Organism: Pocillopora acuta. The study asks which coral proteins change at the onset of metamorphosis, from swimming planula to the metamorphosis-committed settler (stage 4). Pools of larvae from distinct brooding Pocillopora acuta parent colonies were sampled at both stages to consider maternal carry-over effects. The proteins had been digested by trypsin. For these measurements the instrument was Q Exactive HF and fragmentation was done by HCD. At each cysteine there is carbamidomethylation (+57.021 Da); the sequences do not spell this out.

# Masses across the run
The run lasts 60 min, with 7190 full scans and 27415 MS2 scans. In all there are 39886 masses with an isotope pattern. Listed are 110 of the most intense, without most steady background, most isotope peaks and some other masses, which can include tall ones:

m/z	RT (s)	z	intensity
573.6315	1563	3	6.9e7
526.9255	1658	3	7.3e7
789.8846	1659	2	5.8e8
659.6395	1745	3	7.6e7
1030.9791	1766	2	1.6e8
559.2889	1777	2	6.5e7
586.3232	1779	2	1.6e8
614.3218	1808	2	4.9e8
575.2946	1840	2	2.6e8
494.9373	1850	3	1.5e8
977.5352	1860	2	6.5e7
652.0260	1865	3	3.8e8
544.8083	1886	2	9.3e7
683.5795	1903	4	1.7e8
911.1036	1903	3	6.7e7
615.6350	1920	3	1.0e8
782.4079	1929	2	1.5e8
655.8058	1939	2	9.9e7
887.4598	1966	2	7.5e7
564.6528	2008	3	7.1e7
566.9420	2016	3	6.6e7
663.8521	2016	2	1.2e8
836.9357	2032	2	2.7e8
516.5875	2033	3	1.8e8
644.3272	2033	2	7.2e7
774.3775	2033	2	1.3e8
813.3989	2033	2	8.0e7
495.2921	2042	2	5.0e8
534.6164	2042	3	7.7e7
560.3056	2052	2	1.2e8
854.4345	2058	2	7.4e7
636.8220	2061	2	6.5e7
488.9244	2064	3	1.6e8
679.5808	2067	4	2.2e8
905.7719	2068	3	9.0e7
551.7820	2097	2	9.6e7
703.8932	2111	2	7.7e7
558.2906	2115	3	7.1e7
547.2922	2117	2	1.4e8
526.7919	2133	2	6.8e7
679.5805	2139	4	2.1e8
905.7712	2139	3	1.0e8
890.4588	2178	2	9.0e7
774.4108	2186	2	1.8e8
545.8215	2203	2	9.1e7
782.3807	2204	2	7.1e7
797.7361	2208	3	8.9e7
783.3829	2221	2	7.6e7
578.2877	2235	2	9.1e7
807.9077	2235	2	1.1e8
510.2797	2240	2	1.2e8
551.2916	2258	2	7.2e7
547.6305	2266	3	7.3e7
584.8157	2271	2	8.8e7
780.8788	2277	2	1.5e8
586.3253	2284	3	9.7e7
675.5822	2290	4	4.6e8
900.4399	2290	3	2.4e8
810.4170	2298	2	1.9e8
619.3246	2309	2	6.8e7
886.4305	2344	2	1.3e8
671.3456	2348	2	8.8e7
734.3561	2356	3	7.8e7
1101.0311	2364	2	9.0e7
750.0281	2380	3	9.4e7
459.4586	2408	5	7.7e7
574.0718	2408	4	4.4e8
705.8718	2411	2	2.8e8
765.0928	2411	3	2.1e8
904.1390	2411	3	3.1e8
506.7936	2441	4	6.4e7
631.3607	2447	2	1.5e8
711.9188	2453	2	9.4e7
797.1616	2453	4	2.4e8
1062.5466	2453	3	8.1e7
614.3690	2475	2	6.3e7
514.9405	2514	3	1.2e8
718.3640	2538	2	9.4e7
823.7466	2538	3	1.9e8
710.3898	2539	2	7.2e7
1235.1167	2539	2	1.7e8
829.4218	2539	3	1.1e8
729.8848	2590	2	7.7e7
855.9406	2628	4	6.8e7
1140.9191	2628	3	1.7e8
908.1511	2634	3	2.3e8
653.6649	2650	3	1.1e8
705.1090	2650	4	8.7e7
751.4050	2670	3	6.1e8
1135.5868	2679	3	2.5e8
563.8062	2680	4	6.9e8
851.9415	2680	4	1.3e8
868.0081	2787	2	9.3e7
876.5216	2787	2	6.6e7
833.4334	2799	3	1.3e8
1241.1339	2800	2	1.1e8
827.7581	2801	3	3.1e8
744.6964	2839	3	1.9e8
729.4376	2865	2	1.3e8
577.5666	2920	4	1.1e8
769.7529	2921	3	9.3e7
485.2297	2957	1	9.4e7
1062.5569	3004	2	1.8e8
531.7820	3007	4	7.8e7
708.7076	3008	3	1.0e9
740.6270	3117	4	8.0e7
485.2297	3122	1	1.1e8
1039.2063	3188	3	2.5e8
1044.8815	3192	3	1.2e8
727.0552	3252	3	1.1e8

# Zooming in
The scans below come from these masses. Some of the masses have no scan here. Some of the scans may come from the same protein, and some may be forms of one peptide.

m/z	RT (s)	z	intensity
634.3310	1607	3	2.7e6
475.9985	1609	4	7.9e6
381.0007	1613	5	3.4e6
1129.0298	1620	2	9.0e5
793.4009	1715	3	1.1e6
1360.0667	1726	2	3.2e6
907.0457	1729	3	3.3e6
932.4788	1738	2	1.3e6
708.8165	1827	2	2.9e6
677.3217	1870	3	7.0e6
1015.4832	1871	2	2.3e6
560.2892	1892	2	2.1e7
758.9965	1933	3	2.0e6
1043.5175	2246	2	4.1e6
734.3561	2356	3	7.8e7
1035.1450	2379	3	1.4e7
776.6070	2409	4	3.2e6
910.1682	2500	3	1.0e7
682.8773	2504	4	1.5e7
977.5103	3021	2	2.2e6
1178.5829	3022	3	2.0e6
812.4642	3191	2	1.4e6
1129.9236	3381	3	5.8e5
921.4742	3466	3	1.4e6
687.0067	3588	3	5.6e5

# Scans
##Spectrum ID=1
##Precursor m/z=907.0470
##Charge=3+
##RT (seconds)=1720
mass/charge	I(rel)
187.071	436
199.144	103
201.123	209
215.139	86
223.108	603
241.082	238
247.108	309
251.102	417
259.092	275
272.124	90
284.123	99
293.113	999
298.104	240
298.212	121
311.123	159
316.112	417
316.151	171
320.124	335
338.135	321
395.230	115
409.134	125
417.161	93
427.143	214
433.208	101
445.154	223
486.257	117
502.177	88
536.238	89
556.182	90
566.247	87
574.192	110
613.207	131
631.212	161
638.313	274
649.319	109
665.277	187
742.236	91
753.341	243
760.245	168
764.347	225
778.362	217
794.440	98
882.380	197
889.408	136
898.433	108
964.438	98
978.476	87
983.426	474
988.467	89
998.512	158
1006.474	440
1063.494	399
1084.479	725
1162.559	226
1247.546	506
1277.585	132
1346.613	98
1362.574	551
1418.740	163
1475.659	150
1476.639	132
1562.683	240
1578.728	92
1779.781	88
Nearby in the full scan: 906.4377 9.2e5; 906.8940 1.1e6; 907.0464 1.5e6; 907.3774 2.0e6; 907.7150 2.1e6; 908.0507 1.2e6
Leading candidate: LEKDYEEVGVDSVDAEGEEEGEEY
P(correct): 0.90
Protein: Tubulin alpha chain (PMEA_00015541, A0AAU9X299, Pocillopora meandrina)
Peak identities: 311.123 = y2; 486.257 = b4; 649.319 = b5; 778.362 = b6; 1006.474 = b8; 1063.494 = b9; 1162.559 = b10; 1277.585 = b11; 1578.728 = b14; 293.113 = y2-H2O; 988.467 = b8-H2O; 1346.613 = b12-H2O; 215.139 = a2; 978.476 = a8; 272.124 = internal GVD; 298.104 = internal DAE-H2O; 316.112 = internal DAE; 417.161 = internal DSVD; 445.154 = internal EGEE; 536.238 = internal EKDY

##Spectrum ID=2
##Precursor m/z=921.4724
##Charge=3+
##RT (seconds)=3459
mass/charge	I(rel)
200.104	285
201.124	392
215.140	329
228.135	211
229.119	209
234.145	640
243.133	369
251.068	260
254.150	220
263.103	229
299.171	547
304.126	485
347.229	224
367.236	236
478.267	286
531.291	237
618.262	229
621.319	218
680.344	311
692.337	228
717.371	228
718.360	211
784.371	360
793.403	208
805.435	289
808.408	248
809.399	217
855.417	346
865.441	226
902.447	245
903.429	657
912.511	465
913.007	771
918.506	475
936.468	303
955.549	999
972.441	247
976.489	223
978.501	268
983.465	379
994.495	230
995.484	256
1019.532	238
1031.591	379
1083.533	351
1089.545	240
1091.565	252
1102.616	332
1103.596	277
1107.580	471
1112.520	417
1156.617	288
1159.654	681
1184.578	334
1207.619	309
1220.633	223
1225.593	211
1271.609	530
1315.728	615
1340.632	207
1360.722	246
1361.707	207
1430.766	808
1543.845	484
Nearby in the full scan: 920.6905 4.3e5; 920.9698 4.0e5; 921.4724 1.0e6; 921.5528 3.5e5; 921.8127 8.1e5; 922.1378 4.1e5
Leading candidate: KYSVW(+15.99)IGGSILASLSTFQQM(+15.99)WISK
P(correct): 0.30
Protein: Actin, cytoplasmic (pdam_00019851, A0A3M6TK64, Pocillopora damicornis), if the peptide is right
Peak identities: 234.145 = y2; 347.229 = y3; 808.408 = y6; 936.468 = y7; 1083.533 = y8; 1184.578 = y9; 1271.609 = y10; 478.267 = b4; 680.344 = b5; 994.495 = b9; 1107.580 = b10; 1019.532 = y8-CH4SO; 1207.619 = y10-CH4SO; 976.489 = b9-H2O; 1360.722 = b13-H2O; 1361.707 = b13-NH3; 228.135 = internal IGG

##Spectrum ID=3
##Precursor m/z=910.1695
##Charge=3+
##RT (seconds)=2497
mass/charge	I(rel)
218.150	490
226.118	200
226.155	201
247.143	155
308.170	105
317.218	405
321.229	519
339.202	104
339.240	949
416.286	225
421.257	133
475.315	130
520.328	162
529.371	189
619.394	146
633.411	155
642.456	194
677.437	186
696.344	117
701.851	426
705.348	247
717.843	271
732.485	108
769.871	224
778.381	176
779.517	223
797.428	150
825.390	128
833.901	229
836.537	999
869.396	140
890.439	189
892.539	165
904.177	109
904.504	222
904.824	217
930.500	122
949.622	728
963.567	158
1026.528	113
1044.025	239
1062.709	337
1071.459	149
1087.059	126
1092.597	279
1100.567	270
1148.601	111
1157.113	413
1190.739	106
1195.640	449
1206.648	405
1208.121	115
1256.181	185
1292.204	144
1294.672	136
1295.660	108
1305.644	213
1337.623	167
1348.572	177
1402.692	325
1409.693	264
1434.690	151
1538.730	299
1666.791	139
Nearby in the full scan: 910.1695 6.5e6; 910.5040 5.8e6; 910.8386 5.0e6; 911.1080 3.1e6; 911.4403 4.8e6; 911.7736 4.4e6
Leading candidate: KPIPQLSQAEDSDEQLLGHLLVVAK
P(correct): 0.98
Protein: HIT domain-containing protein (PMEA_00021942, A0AAU9W069, Pocillopora meandrina)
Peak identities: 218.150 = y2; 317.218 = y3; 416.286 = y4; 529.371 = y5; 642.456 = y6; 779.517 = y7; 836.537 = y8; 949.622 = y9; 475.315 = y9^2; 1062.709 = y10; 1026.528 = y19^2; 1195.640 = y22^2; 797.428 = y22^3; 226.155 = b2; 339.240 = b3; 677.437 = b6; 892.539 = b8; 963.567 = b9; 1092.597 = b10; 1294.672 = b12; 1409.693 = b13; 705.348 = b13^2; 1538.730 = b14; 769.871 = b14^2; 1666.791 = b15; 833.901 = b15^2; 890.439 = b16^2; 1044.025 = b19^2; 1100.567 = b20^2; 1157.113 = b21^2; 1206.648 = b22^2; 1256.181 = b23^2; 1292.204 = y24-NH3^2; 321.229 = b3-H2O; 696.344 = b13-H2O^2; 825.390 = b15-NH3^2; 1148.601 = b21-NH3^2; 904.177 = p-H2O^3; 904.504 = p-NH3^3; 226.118 = internal PQ; 308.170 = internal LGH; 339.202 = internal IPQ; 421.257 = internal LLGH

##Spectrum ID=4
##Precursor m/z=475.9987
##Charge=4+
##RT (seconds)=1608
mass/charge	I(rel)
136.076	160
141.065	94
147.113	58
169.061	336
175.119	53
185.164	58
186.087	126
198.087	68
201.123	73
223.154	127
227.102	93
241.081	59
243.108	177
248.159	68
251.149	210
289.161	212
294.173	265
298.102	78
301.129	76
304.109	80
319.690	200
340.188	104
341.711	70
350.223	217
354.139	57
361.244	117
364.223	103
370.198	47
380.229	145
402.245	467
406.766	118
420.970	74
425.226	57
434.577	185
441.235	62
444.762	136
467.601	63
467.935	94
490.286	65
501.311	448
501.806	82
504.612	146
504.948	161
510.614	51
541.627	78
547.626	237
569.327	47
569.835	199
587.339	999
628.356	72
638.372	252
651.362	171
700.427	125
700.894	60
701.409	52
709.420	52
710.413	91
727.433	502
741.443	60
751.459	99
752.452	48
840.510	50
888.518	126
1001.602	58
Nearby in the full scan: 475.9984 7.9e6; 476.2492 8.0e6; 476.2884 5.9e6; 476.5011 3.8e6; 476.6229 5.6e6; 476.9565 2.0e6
Leading candidate: EGGQEVYHLHIHVLGGR
P(correct): 0.99
Protein: HIT domain-containing protein (PMEA_00021942, A0AAU9W069, Pocillopora meandrina)
Peak identities: 175.119 = y1; 289.161 = y3; 402.245 = y4; 501.311 = y5; 638.372 = y6; 319.690 = y6^2; 751.459 = y7; 888.518 = y8; 444.762 = y8^2; 1001.602 = y9; 569.835 = y10^2; 380.229 = y10^3; 651.362 = y11^2; 434.577 = y11^3; 700.894 = y12^2; 467.601 = y12^3; 510.614 = y13^3; 169.061 = b2-H2O; 354.139 = b4-H2O; 243.108 = internal GGQ; 136.076 = imm Y; 467.935 = y12^3 isotope
Likely co-fragmented peptide: KKLEEVIPELTK (3+, m/z 476.29): 147.113 = y1; 248.159 = y2; 361.244 = y3; 490.286 = y4; 587.339 = y5; 700.427 = y6; 727.433 = b6

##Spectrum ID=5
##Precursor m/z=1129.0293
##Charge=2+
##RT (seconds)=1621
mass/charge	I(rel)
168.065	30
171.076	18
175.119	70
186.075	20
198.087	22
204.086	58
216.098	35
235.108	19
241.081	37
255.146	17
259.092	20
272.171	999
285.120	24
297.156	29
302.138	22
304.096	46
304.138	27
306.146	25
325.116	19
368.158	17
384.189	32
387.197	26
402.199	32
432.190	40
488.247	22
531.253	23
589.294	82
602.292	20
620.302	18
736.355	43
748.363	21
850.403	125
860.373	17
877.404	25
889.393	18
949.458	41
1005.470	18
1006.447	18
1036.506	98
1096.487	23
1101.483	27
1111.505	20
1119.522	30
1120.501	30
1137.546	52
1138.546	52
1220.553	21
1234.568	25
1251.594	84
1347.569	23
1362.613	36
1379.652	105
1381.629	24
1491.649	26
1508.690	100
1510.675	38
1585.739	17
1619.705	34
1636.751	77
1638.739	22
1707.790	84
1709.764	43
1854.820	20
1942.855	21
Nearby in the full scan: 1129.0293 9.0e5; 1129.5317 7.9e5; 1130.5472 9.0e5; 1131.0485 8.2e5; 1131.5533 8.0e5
Leading candidate: VSQSFAQEQNTSVNFTTDPR via the M+1 peak
P(correct): 0.99
Protein: ornithine carbamoyltransferase (pdam_00018733, A0A3M6UPR6, Pocillopora damicornis)
Peak identities: 175.119 = y1; 272.171 = y2; 387.197 = y3; 488.247 = y4; 589.294 = y5; 736.355 = y6; 850.403 = y7; 1036.506 = y9; 1137.546 = y10; 1251.594 = y11; 1379.652 = y12; 1508.690 = y13; 1636.751 = y14; 1707.790 = y15; 402.199 = b4; 620.302 = b6; 748.363 = b7; 877.404 = b8; 1005.470 = b9; 1220.553 = b11; 255.146 = y2-NH3; 1234.568 = y11-NH3; 1362.613 = y12-NH3; 297.156 = b3-H2O; 384.189 = b4-H2O; 531.253 = b5-H2O; 602.292 = b6-H2O; 860.373 = b8-NH3; 1101.483 = b10-H2O; 198.087 = internal SQ-H2O; 216.098 = internal SQ; 235.108 = internal SF; 306.146 = internal SFA; 1138.546 = y10 isotope

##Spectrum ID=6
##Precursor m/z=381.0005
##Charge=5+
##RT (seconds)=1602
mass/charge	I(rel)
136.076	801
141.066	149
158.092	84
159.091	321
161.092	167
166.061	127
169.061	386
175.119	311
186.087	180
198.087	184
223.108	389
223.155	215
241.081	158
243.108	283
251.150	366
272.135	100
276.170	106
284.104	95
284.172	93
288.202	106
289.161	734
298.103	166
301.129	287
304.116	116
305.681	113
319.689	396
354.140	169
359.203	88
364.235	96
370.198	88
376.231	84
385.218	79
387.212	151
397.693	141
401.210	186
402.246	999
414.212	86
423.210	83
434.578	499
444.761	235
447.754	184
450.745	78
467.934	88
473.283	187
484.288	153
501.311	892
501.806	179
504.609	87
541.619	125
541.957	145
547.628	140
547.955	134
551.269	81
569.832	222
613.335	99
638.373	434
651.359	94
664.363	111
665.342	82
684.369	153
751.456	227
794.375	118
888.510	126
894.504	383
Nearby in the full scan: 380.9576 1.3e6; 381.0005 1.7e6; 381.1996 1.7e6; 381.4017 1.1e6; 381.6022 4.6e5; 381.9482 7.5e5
The same neutral mass as scan 4, in a different charge state and at about the same time. The peaks in common include scan 4's y6, y6^2, y7, y8, y8^2, y10^2, y11^2 and y11^3.
Leading candidate: EGGQEVYHLHIHVLGGR
P(correct): 0.99
Protein: HIT domain-containing protein (PMEA_00021942, A0AAU9W069, Pocillopora meandrina)
Peak identities: 175.119 = y1; 289.161 = y3; 402.246 = y4; 501.311 = y5; 638.373 = y6; 319.689 = y6^2; 751.456 = y7; 376.231 = y7^2; 888.510 = y8; 444.761 = y8^2; 569.832 = y10^2; 651.359 = y11^2; 434.578 = y11^3; 158.092 = y1-NH3; 272.135 = y3-NH3; 385.218 = y4-NH3; 484.288 = y5-NH3; 169.061 = b2-H2O; 354.140 = b4-H2O; 186.087 = internal GQ; 223.155 = internal HL-CO; 243.108 = internal GGQ; 251.150 = internal HL; 301.129 = internal YH; 364.235 = internal LHI; 414.212 = internal YHL; 551.269 = internal YHLH; 136.076 = imm Y

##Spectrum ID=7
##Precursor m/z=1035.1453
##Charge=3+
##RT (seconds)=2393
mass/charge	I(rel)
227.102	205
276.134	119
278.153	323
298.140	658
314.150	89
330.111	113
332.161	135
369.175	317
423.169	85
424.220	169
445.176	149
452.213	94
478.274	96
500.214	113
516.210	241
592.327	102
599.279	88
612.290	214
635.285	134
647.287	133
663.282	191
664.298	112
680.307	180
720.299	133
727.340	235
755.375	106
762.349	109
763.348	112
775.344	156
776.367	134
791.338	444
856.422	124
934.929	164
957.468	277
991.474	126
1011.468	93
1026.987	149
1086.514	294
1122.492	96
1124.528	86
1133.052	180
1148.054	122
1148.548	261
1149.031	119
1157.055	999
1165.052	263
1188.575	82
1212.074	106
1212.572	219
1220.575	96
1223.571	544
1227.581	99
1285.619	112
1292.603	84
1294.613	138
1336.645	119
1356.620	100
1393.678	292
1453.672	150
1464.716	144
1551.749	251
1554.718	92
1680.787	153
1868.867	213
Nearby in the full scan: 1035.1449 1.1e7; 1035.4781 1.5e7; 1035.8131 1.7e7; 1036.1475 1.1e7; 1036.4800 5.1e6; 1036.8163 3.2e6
Leading candidate: APEAM(+15.99)FQPSFLGMESAGIHETTYNSIMK
P(correct): 0.99
Protein: Actin, cytoplasmic (pdam_00019851, A0A3M6TK64, Pocillopora damicornis)
Peak identities: 278.153 = y2; 478.274 = y4; 755.375 = y6; 856.422 = y7; 957.468 = y8; 1086.514 = y9; 1223.571 = y10; 612.290 = y10^2; 1336.645 = y11; 1393.678 = y12; 1464.716 = y13; 1551.749 = y14; 1680.787 = y15; 1868.867 = y17; 934.929 = y17^2; 991.474 = y18^2; 1157.055 = y21^2; 1294.613 = y23^2; 1011.468 = y27^3; 298.140 = b3; 369.175 = b4; 516.210 = b5; 663.282 = b6; 791.338 = b7; 1122.492 = b10; 1292.603 = b12; 1212.074 = y22-H2O^2; 1212.572 = y22-NH3^2; 452.213 = b5-CH4SO; 599.279 = b6-CH4SO; 727.340 = b7-CH4SO; 635.285 = a6; 763.348 = a7; 227.102 = internal PE; 276.134 = internal FQ; 314.150 = internal PSF-H2O; 332.161 = internal PSF; 423.169 = internal M(+15.99)FQ; 445.176 = internal PEAM(+15.99); 720.299 = internal PEAM(+15.99)FQ

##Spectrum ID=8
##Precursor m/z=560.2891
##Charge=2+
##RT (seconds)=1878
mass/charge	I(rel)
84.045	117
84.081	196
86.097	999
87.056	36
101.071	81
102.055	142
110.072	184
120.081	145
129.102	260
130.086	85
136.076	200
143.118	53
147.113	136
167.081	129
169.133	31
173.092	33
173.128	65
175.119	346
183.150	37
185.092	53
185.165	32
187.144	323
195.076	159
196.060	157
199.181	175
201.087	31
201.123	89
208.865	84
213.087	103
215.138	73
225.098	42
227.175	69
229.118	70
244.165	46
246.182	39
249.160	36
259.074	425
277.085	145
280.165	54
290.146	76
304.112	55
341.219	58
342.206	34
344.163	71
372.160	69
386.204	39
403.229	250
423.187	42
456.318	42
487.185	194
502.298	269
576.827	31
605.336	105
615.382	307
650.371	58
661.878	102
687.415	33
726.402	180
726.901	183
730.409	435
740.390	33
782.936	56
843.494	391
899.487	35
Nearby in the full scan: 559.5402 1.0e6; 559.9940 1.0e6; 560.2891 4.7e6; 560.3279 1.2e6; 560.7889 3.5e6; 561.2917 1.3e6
Leading candidate: EM(+15.99)IDLVLDR
P(correct): 0.99
Protein: Tubulin alpha chain (PMEA_00015541, A0AAU9X299, Pocillopora meandrina)
Peak identities: 175.119 = y1; 290.146 = y2; 403.229 = y3; 502.298 = y4; 615.382 = y5; 730.409 = y6; 843.494 = y7; 277.085 = b2; 386.204 = y3-NH3; 213.087 = b2-CH4SO; 259.074 = b2-H2O; 372.160 = b3-H2O; 487.185 = b4-H2O; 102.055 = a1; 201.123 = internal ID-CO; 229.118 = internal ID; 84.045 = imm E-H2O; 86.097 = imm L/I

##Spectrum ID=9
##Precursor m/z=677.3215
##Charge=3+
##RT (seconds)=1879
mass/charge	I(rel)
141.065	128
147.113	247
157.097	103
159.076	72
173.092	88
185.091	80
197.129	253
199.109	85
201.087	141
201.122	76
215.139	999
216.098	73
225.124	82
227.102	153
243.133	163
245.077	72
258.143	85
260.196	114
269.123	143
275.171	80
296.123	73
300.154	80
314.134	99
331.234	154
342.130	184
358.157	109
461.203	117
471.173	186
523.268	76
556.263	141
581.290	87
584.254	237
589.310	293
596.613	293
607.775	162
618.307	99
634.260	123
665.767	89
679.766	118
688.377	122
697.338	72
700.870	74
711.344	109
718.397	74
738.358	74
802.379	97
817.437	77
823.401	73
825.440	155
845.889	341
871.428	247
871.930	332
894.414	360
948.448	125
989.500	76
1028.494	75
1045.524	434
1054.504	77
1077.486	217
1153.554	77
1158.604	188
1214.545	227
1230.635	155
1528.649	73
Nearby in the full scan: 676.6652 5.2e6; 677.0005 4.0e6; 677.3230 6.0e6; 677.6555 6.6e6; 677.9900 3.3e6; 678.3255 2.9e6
Leading candidate: EIPSEFLHEDDQCVAIK
P(correct): 0.99
Protein: HIT domain-containing protein (PMEA_00021942, A0AAU9W069, Pocillopora meandrina)
Peak identities: 147.113 = y1; 260.196 = y2; 331.234 = y3; 718.397 = y6; 948.448 = y8; 1077.486 = y9; 1214.545 = y10; 607.775 = y10^2; 802.379 = y13^2; 845.889 = y14^2; 894.414 = y15^2; 596.613 = y15^3; 243.133 = b2; 556.263 = b5; 225.124 = b2-H2O; 215.139 = a2; 296.123 = internal PSE-H2O; 314.134 = internal PSE; 461.203 = internal PSEF; 711.344 = internal PSEFLH

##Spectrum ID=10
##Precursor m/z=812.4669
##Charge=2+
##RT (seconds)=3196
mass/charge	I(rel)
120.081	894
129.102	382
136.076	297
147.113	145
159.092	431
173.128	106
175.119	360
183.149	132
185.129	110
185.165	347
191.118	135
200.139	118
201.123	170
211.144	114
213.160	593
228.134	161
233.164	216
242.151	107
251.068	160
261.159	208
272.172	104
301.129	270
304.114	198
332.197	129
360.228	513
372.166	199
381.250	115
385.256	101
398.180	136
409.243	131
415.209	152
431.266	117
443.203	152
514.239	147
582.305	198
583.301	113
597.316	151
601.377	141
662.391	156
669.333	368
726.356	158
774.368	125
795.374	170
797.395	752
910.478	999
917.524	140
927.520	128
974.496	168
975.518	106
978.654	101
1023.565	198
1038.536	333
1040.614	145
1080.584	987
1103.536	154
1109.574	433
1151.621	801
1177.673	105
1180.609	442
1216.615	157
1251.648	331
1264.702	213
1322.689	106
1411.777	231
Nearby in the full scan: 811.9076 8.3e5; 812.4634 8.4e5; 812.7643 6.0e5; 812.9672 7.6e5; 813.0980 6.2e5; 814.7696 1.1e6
Leading candidate: IVFLAGILQSPFYR
P(correct): 0.99
Protein: Peptidase M13 C-terminal domain-containing protein (pdam_00014945, A0A3M6TPG1, Pocillopora damicornis)
Peak identities: 175.119 = y1; 582.305 = y4; 669.333 = y5; 797.395 = y6; 910.478 = y7; 1023.565 = y8; 1080.584 = y9; 1151.621 = y10; 1264.702 = y11; 1411.777 = y12; 213.160 = b2; 360.228 = b3; 601.377 = b6; 185.165 = a2; 185.129 = internal LA; 233.164 = internal FL-CO; 242.151 = internal LQ; 261.159 = internal FL; 332.197 = internal FLA; 431.266 = internal VFLA; 120.081 = imm F; 136.076 = imm Y
Likely co-fragmented peptide: GGWAAAAQLAEQFFR (2+, m/z 811.91): 301.129 = b3; 372.166 = b4; 443.203 = b5; 514.239 = b6; 597.316 = y4; 726.356 = y5; 1038.536 = y8; 1109.574 = y9; 1180.609 = y10; 1251.648 = y11; 1322.689 = y12

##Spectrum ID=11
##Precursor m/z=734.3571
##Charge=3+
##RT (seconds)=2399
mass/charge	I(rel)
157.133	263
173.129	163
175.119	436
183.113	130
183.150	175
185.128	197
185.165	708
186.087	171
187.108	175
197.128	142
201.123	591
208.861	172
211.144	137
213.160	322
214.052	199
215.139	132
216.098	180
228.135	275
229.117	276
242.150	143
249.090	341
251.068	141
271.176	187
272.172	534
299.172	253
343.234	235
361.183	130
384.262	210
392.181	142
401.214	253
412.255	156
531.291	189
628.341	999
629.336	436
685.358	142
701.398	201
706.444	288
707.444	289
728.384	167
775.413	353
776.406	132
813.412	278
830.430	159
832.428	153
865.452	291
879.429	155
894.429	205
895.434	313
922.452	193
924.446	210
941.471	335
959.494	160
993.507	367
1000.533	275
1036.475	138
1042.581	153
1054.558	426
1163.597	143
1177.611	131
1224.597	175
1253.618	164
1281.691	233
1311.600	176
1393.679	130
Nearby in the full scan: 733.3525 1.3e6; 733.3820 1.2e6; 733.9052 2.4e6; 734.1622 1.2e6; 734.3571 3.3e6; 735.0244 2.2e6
Leading candidate: DLYANTVLSGGSTM(+15.99)FPGIADR
P(correct): 0.90
Protein: Actin, cytoplasmic (pdam_00019851, A0A3M6TK64, Pocillopora damicornis)
Peak identities: 175.119 = y1; 361.183 = y3; 531.291 = y5; 628.341 = y6; 775.413 = y7; 922.452 = y8; 1311.600 = y13; 229.117 = b2; 392.181 = b3; 959.494 = b9-H2O; 201.123 = a2; 242.150 = internal GIA

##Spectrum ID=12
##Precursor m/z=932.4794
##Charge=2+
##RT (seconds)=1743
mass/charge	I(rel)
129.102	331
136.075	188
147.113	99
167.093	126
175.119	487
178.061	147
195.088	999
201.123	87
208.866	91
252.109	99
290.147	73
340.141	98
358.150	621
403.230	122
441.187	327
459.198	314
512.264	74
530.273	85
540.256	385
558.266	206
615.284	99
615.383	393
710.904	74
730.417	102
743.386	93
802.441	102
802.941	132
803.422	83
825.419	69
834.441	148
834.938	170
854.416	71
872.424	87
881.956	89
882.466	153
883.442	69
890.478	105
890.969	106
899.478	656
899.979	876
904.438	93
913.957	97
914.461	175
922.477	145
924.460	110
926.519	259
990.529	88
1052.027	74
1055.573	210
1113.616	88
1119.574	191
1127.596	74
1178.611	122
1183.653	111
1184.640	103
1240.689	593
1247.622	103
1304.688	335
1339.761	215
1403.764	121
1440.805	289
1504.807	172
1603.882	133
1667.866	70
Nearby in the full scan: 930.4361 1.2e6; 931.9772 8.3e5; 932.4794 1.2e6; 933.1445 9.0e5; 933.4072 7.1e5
Leading candidate: GHYTVGKEM(+15.99)IDLVLDR via the M+2 peak
P(correct): 0.99
Protein: Tubulin alpha chain (PMEA_00015541, A0AAU9X299, Pocillopora meandrina)
Peak identities: 175.119 = y1; 290.147 = y2; 403.230 = y3; 615.383 = y5; 730.417 = y6; 990.529 = y8; 1119.574 = y9; 1304.688 = y11; 1403.764 = y12; 1504.807 = y13; 1667.866 = y14; 834.441 = y14^2; 195.088 = b2; 358.150 = b3; 459.198 = b4; 558.266 = b5; 615.284 = b6; 743.386 = b7; 872.424 = b8; 1055.573 = y9-CH4SO; 1240.689 = y11-CH4SO; 1339.761 = y12-CH4SO; 1440.805 = y13-CH4SO; 802.441 = y14-CH4SO^2; 340.141 = b3-H2O; 441.187 = b4-H2O; 540.256 = b5-H2O; 854.416 = b8-H2O; 167.093 = a2; 530.273 = a5; 899.478 = p-CH4SO^2; 922.477 = p-H2O^2; 201.123 = internal TV; 136.075 = imm Y; 802.941 = y14-CH4SO^2 isotope; 834.938 = y14^2 isotope; 899.979 = p-CH4SO^2 isotope

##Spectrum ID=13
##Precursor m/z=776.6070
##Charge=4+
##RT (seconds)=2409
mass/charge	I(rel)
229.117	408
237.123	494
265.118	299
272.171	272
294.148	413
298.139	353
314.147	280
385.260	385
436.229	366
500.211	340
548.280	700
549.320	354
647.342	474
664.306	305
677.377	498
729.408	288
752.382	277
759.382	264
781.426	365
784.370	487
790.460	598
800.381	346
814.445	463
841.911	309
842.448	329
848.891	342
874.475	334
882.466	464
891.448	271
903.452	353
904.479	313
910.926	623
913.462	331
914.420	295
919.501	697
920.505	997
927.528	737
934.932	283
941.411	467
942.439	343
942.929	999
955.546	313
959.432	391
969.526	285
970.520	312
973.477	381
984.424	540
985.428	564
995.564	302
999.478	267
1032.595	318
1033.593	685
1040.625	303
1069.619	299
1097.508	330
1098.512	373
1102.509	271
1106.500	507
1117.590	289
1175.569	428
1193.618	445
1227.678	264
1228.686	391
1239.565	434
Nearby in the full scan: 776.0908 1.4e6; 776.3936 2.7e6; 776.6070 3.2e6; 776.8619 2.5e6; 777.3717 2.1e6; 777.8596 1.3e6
Leading candidate: APEAMFQPSFLGMESAGIHETTYNSIM(+15.99)K
P(correct): 0.90
Protein: Actin, cytoplasmic (pdam_00019851, A0A3M6TK64, Pocillopora damicornis)
Peak identities: 294.148 = y2; 973.477 = y8; 1102.509 = y9; 1239.565 = y10; 784.370 = y14^2; 848.891 = y15^2; 914.420 = y16^2; 942.929 = y17^2; 999.478 = y18^2; 298.139 = b3; 500.211 = b5; 959.432 = b9; 1106.500 = b10; 1175.569 = y10-CH4SO; 910.926 = y17-CH4SO^2; 941.411 = b9-H2O

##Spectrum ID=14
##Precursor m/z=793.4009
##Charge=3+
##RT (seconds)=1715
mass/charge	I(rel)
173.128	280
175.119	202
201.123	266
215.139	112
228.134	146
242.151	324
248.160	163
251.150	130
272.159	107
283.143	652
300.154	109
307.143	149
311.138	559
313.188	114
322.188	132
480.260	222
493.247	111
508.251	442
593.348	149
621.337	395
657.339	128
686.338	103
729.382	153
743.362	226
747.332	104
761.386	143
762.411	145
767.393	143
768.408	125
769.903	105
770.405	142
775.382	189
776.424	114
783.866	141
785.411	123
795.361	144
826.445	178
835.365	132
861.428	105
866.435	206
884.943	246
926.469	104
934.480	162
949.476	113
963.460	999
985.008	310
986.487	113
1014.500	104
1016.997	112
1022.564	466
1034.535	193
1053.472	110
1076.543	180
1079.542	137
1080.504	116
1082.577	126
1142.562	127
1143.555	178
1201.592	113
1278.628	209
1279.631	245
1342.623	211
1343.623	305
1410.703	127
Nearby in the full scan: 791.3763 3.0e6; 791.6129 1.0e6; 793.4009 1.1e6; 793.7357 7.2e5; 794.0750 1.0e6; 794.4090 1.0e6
Leading candidate: none found

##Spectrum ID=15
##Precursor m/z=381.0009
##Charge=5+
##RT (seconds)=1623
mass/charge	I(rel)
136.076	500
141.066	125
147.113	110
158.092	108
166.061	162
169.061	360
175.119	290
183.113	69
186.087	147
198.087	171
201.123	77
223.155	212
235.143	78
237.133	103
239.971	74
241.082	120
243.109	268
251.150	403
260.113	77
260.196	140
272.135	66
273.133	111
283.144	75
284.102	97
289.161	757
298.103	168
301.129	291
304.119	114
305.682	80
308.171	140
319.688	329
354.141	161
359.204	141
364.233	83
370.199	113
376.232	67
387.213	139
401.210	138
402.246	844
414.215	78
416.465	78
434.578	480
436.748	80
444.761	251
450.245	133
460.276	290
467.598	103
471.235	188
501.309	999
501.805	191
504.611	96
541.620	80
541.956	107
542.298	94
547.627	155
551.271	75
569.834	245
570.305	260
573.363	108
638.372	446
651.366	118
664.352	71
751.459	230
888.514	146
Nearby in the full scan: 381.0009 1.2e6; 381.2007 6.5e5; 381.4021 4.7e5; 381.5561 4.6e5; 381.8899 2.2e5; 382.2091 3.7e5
The same precursor as scan 6 and at about the same time. The peaks in common include that scan's y6^2, y7, y7^2, y8, y8^2, y10^2, y11^2 and y11^3.
Leading candidate: EGGQEVYHLHIHVLGGR
P(correct): 0.99
Protein: HIT domain-containing protein (PMEA_00021942, A0AAU9W069, Pocillopora meandrina)
Peak identities: 175.119 = y1; 289.161 = y3; 402.246 = y4; 501.309 = y5; 638.372 = y6; 319.688 = y6^2; 751.459 = y7; 376.232 = y7^2; 888.514 = y8; 444.761 = y8^2; 569.834 = y10^2; 651.366 = y11^2; 434.578 = y11^3; 467.598 = y12^3; 158.092 = y1-NH3; 272.135 = y3-NH3; 169.061 = b2-H2O; 354.141 = b4-H2O; 186.087 = internal GQ; 223.155 = internal HL-CO; 237.133 = internal HV; 243.109 = internal GGQ; 251.150 = internal HL; 273.133 = internal YH-CO; 301.129 = internal YH; 364.233 = internal LHI; 414.215 = internal YHL; 551.271 = internal YHLH; 136.076 = imm Y

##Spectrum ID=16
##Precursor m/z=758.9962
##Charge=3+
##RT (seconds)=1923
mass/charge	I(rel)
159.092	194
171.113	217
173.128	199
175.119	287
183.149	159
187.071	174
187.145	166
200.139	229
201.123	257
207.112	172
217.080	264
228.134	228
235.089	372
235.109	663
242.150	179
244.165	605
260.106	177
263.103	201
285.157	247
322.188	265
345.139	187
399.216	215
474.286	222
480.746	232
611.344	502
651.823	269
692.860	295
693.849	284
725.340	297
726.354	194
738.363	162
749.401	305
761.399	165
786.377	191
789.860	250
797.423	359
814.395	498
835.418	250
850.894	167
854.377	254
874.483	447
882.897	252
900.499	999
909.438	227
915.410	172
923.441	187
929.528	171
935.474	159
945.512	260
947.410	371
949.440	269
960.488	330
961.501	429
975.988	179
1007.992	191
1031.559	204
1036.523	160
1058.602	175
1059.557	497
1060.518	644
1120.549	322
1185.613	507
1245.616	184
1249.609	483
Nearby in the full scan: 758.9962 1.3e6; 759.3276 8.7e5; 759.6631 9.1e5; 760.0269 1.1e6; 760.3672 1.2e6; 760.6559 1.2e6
Leading candidate: RAFVHWYVGEGM(+15.99)EEGEFSE
P(correct): 0.99
Protein: Tubulin alpha chain (PMEA_00015541, A0AAU9X299, Pocillopora meandrina)
Peak identities: 235.089 = y2; 474.286 = b4; 611.344 = b5; 797.423 = b6; 399.216 = b6^2; 960.488 = b7; 480.746 = b7^2; 1059.557 = b8; 1245.616 = b10; 651.823 = b11^2; 725.340 = b12^2; 789.860 = b13^2; 854.377 = b14^2; 882.897 = b15^2; 947.410 = b16^2; 217.080 = y2-H2O; 1031.559 = a8; 159.092 = imm W

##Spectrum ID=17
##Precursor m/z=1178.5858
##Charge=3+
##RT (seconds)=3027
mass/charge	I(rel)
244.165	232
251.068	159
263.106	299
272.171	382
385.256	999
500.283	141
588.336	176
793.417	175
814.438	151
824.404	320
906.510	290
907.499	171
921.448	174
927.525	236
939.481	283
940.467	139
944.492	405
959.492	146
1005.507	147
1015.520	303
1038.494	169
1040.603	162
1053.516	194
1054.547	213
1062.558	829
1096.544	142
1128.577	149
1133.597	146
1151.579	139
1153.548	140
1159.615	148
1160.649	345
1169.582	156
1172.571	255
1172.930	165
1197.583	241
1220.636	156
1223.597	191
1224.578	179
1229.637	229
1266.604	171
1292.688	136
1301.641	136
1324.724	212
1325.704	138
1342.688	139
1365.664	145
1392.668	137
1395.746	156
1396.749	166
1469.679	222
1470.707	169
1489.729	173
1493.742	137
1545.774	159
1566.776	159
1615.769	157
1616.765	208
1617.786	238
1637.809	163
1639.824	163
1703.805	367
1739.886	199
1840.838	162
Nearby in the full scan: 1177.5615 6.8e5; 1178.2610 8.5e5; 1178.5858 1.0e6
Leading candidate: KLADQCTGLQGFLIFHSFGGGTGSGFTSLLMER via the M+1 peak
P(correct): 0.60
Protein: Tubulin alpha chain (PMEA_00015541, A0AAU9X299, Pocillopora meandrina), if the peptide is right
Peak identities: 1053.516 = y9; 1197.583 = y11; 1469.679 = y15; 1616.765 = y16; 1703.805 = y17; 1840.838 = y18; 1172.571 = b11; 1545.774 = b14; 1301.641 = b12-H2O

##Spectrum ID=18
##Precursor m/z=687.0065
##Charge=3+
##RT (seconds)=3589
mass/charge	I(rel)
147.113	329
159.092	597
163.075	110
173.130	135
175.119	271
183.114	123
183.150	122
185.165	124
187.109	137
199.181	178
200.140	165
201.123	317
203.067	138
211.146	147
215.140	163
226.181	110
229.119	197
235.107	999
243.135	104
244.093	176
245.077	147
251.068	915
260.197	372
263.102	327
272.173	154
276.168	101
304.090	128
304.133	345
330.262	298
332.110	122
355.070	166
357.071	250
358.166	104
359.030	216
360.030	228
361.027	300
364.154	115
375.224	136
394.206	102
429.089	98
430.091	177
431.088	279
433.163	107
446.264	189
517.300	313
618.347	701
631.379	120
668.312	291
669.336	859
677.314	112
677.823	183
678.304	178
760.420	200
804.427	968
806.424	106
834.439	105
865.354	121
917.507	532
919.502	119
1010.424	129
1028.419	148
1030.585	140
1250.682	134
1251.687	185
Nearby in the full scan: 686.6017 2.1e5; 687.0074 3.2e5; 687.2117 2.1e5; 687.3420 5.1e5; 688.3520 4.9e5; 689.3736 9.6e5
Leading candidate: DFTSDEIGYLLWTAADLK via the M+1 peak
P(correct): 0.99
Protein: ornithine carbamoyltransferase (pdam_00018733, A0A3M6UPR6, Pocillopora damicornis)
Peak identities: 147.113 = y1; 260.197 = y2; 375.224 = y3; 446.264 = y4; 517.300 = y5; 618.347 = y6; 804.427 = y7; 917.507 = y8; 1030.585 = y9; 1250.682 = y11; 263.102 = b2; 364.154 = b3; 865.354 = b8; 1028.419 = b9; 394.206 = y7-NH3^2; 1010.424 = b9-H2O; 235.107 = a2; 201.123 = internal DL-CO; 203.067 = internal SD; 215.140 = internal EI-CO; 229.119 = internal DL; 243.135 = internal EI; 245.077 = internal DE; 332.110 = internal SDE; 159.092 = imm W; 1251.687 = y11 isotope

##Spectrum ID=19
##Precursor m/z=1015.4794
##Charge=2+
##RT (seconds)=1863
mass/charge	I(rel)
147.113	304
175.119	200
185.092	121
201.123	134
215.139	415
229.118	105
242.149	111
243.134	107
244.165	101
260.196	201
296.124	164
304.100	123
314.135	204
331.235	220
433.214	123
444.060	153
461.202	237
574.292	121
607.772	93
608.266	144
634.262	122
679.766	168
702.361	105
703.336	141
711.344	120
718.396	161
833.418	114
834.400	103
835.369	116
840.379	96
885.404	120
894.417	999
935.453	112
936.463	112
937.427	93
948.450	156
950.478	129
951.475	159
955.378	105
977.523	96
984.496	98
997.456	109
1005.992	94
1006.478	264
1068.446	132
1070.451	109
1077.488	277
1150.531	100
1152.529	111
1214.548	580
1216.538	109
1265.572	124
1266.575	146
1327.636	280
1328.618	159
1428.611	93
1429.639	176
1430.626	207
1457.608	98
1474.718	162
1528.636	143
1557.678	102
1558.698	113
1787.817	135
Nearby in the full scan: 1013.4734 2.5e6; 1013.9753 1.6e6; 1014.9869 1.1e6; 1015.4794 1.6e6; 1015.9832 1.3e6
The same neutral mass as scan 9, in a different charge state and at about the same time. Recurring here: that scan's y2, y3, y6, y8, y9, y10, y10^2 and y15^2.
Leading candidate: EIPSEFLHEDDQCVAIK
P(correct): 0.99
Protein: HIT domain-containing protein (PMEA_00021942, A0AAU9W069, Pocillopora meandrina)
Peak identities: 147.113 = y1; 260.196 = y2; 331.235 = y3; 718.396 = y6; 833.418 = y7; 948.450 = y8; 1077.488 = y9; 1214.548 = y10; 607.772 = y10^2; 1327.636 = y11; 1474.718 = y12; 1787.817 = y15; 894.417 = y15^2; 243.134 = b2; 703.336 = b6; 885.404 = y15-H2O^2; 935.453 = b8-H2O; 215.139 = a2; 1006.478 = p-H2O^2; 185.092 = internal PS; 296.124 = internal PSE-H2O; 314.135 = internal PSE; 461.202 = internal PSEF; 711.344 = internal PSEFLH; 936.463 = b8-H2O isotope

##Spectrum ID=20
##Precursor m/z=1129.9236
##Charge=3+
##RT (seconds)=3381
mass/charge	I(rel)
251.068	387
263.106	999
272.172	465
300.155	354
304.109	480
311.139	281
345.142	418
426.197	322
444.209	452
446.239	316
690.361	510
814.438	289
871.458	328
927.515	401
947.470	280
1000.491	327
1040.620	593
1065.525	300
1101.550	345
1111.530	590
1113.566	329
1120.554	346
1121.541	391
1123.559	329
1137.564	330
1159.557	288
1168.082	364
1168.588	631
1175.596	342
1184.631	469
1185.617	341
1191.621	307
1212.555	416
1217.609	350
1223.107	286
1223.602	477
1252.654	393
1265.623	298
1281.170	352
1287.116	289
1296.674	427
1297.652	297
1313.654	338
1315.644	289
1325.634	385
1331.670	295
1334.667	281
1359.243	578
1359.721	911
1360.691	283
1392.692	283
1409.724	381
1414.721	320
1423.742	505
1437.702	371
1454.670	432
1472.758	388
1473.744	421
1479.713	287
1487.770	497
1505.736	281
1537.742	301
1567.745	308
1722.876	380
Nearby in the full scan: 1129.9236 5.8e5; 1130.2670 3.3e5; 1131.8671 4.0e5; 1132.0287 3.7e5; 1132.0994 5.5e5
Leading candidate: SAGEVVQGVLLGLIQNNKLEITNCFPFPSSR
P(correct): 0.90
Protein: Eukaryotic translation initiation factor 3 subunit H (PMEA_00004049, A0AAU9WBP6, Pocillopora meandrina)
Peak identities: 446.239 = y4; 690.361 = y6; 1212.555 = y10; 1325.634 = y11; 1454.670 = y12; 1567.745 = y13; 1168.082 = y20^2; 1281.170 = y22^2; 1359.243 = y24^2; 345.142 = b4; 444.209 = b5; 1414.721 = y25-NH3^2; 426.197 = b5-H2O; 1168.588 = y20^2 isotope

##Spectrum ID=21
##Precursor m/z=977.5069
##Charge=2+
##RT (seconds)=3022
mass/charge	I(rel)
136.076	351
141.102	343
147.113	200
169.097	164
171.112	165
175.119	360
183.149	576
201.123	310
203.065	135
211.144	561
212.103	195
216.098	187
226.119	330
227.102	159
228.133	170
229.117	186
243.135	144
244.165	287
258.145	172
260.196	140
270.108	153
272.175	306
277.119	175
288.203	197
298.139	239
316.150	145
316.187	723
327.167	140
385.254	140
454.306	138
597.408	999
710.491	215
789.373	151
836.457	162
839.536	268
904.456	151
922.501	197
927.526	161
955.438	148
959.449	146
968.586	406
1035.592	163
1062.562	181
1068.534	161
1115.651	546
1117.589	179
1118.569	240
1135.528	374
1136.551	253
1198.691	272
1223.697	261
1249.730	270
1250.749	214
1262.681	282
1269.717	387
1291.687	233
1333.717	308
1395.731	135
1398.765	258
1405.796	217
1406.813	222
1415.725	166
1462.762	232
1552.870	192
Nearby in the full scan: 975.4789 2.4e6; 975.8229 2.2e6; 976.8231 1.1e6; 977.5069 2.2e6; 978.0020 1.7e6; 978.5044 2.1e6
Leading candidate: SGLSFEAM(+15.99)FEEIPLVIR
P(correct): 0.99
Protein: Eukaryotic translation initiation factor 3 subunit H (PMEA_00004049, A0AAU9WBP6, Pocillopora meandrina)
Peak identities: 175.119 = y1; 288.203 = y2; 597.408 = y5; 710.491 = y6; 839.536 = y7; 968.586 = y8; 1115.651 = y9; 1262.681 = y10; 1333.717 = y11; 1462.762 = y12; 258.145 = b3; 1198.691 = y10-CH4SO; 1269.717 = y11-CH4SO; 1398.765 = y12-CH4SO; 327.167 = b4-H2O

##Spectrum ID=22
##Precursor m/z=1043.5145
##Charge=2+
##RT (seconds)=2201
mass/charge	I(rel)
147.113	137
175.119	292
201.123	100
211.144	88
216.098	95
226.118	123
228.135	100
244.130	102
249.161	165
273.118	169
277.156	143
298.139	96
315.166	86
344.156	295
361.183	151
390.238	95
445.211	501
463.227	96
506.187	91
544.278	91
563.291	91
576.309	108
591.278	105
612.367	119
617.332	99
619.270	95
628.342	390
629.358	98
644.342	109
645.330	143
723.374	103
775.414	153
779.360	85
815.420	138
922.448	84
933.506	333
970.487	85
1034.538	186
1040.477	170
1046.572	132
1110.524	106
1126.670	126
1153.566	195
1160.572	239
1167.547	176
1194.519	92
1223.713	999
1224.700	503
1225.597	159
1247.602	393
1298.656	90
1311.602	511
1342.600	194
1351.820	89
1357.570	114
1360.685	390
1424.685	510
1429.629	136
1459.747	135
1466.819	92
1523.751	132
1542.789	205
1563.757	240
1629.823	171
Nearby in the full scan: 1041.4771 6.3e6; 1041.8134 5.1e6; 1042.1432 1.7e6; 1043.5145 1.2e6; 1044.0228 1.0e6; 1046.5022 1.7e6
Against scan 11, this peptide measures about 115.04 Da lighter. Shared peaks include scan 11's y1, y3, y6, y7 and y8.
Leading candidate: LYANTVLSGGSTM(+15.99)FPGIADR
P(correct): 0.99
Protein: Actin, cytoplasmic (pdam_00019851, A0A3M6TK64, Pocillopora damicornis)
Peak identities: 175.119 = y1; 361.183 = y3; 628.342 = y6; 775.414 = y7; 922.448 = y8; 1110.524 = y10; 1167.547 = y11; 1424.685 = y14; 1523.751 = y15; 277.156 = b2; 273.118 = y2-NH3; 344.156 = y3-NH3; 1160.572 = y12-CH4SO; 1247.602 = y13-CH4SO; 1360.685 = y14-CH4SO; 1459.747 = y15-CH4SO; 445.211 = b4-NH3; 644.342 = b6-H2O; 645.330 = b6-NH3; 249.161 = a2; 315.166 = internal NTV

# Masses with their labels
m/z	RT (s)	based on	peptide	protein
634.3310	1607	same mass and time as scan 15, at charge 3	EGGQEVYHLHIHVLGGR	HIT domain-containing protein (A0AAU9W069)
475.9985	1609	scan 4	EGGQEVYHLHIHVLGGR	HIT domain-containing protein (A0AAU9W069)
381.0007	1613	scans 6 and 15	EGGQEVYHLHIHVLGGR	HIT domain-containing protein (A0AAU9W069)
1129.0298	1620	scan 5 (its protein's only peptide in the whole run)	VSQSFAQEQNTSVNFTTDPR via the M+1 peak	ornithine carbamoyltransferase (A0A3M6UPR6) (rests on one peptide)
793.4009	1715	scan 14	unknown	-
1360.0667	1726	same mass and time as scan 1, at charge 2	LEKDYEEVGVDSVDAEGEEEGEEY	Tubulin alpha chain (A0AAU9X299)
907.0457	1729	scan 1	LEKDYEEVGVDSVDAEGEEEGEEY	Tubulin alpha chain (A0AAU9X299)
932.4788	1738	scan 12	GHYTVGKEM(+15.99)IDLVLDR via the M+2 peak	Tubulin alpha chain (A0AAU9X299)
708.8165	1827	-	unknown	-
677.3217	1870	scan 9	EIPSEFLHEDDQCVAIK	HIT domain-containing protein (A0AAU9W069)
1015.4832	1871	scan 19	EIPSEFLHEDDQCVAIK	HIT domain-containing protein (A0AAU9W069)
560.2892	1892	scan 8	EM(+15.99)IDLVLDR	Tubulin alpha chain (A0AAU9X299)
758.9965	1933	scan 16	RAFVHWYVGEGM(+15.99)EEGEFSE	Tubulin alpha chain (A0AAU9X299)
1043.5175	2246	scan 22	LYANTVLSGGSTM(+15.99)FPGIADR	Actin, cytoplasmic (A0A3M6TK64)
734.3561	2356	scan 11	DLYANTVLSGGSTM(+15.99)FPGIADR	Actin, cytoplasmic (A0A3M6TK64)
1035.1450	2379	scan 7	APEAM(+15.99)FQPSFLGMESAGIHETTYNSIMK	Actin, cytoplasmic (A0A3M6TK64)
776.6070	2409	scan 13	APEAMFQPSFLGMESAGIHETTYNSIM(+15.99)K	Actin, cytoplasmic (A0A3M6TK64)
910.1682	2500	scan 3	KPIPQLSQAEDSDEQLLGHLLVVAK	HIT domain-containing protein (A0AAU9W069)
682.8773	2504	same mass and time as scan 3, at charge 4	KPIPQLSQAEDSDEQLLGHLLVVAK	HIT domain-containing protein (A0AAU9W069)
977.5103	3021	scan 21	SGLSFEAM(+15.99)FEEIPLVIR	Eukaryotic translation initiation factor 3 subunit H (A0AAU9WBP6)
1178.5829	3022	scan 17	KLADQCTGLQGFLIFHSFGGGTGSGFTSLLMER via the M+1 peak (uncertain)	Tubulin alpha chain (A0AAU9X299), if the peptide is right
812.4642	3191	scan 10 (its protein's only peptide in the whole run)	IVFLAGILQSPFYR	Peptidase M13 C-terminal domain-containing protein (A0A3M6TPG1) (rests on one peptide)
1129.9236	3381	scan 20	SAGEVVQGVLLGLIQNNKLEITNCFPFPSSR	Eukaryotic translation initiation factor 3 subunit H (A0AAU9WBP6)
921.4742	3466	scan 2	KYSVW(+15.99)IGGSILASLSTFQQM(+15.99)WISK (only a guess)	Actin, cytoplasmic (A0A3M6TK64), if the peptide is right
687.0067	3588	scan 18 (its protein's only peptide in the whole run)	DFTSDEIGYLLWTAADLK via the M+1 peak	ornithine carbamoyltransferase (A0A3M6UPR6) (rests on one peptide)

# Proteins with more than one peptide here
- Scans 1, 8, 12 and 16: 4 peptides of Tubulin alpha chain (PMEA_00015541, A0AAU9X299, Pocillopora meandrina). These scans cover residues 367-385, 504-519 and 826-849 of its 849 residues. Scan 17 may belong here too.
- Scans 3, 4, 6, 9, 15 and 19: 3 peptides of HIT domain-containing protein (PMEA_00021942, A0AAU9W069, Pocillopora meandrina). These scans cover residues 15-31, 47-71 and 92-108 of its 115 residues.
- Scans 5 and 18: 2 peptides of ornithine carbamoyltransferase (pdam_00018733, A0A3M6UPR6, Pocillopora damicornis). These scans cover residues 62-79 and 247-266 of its 376 residues.
- Scans 7, 11, 13 and 22: 3 peptides of Actin, cytoplasmic (pdam_00019851, A0A3M6TK64, Pocillopora damicornis). These scans cover residues 258-285 and 293-313 of its 376 residues. Scan 2 may belong here too.
- Scans 20 and 21: 2 peptides of Eukaryotic translation initiation factor 3 subunit H (PMEA_00004049, A0AAU9WBP6, Pocillopora meandrina). These scans cover residues 43-73 and 176-192 of its 355 residues.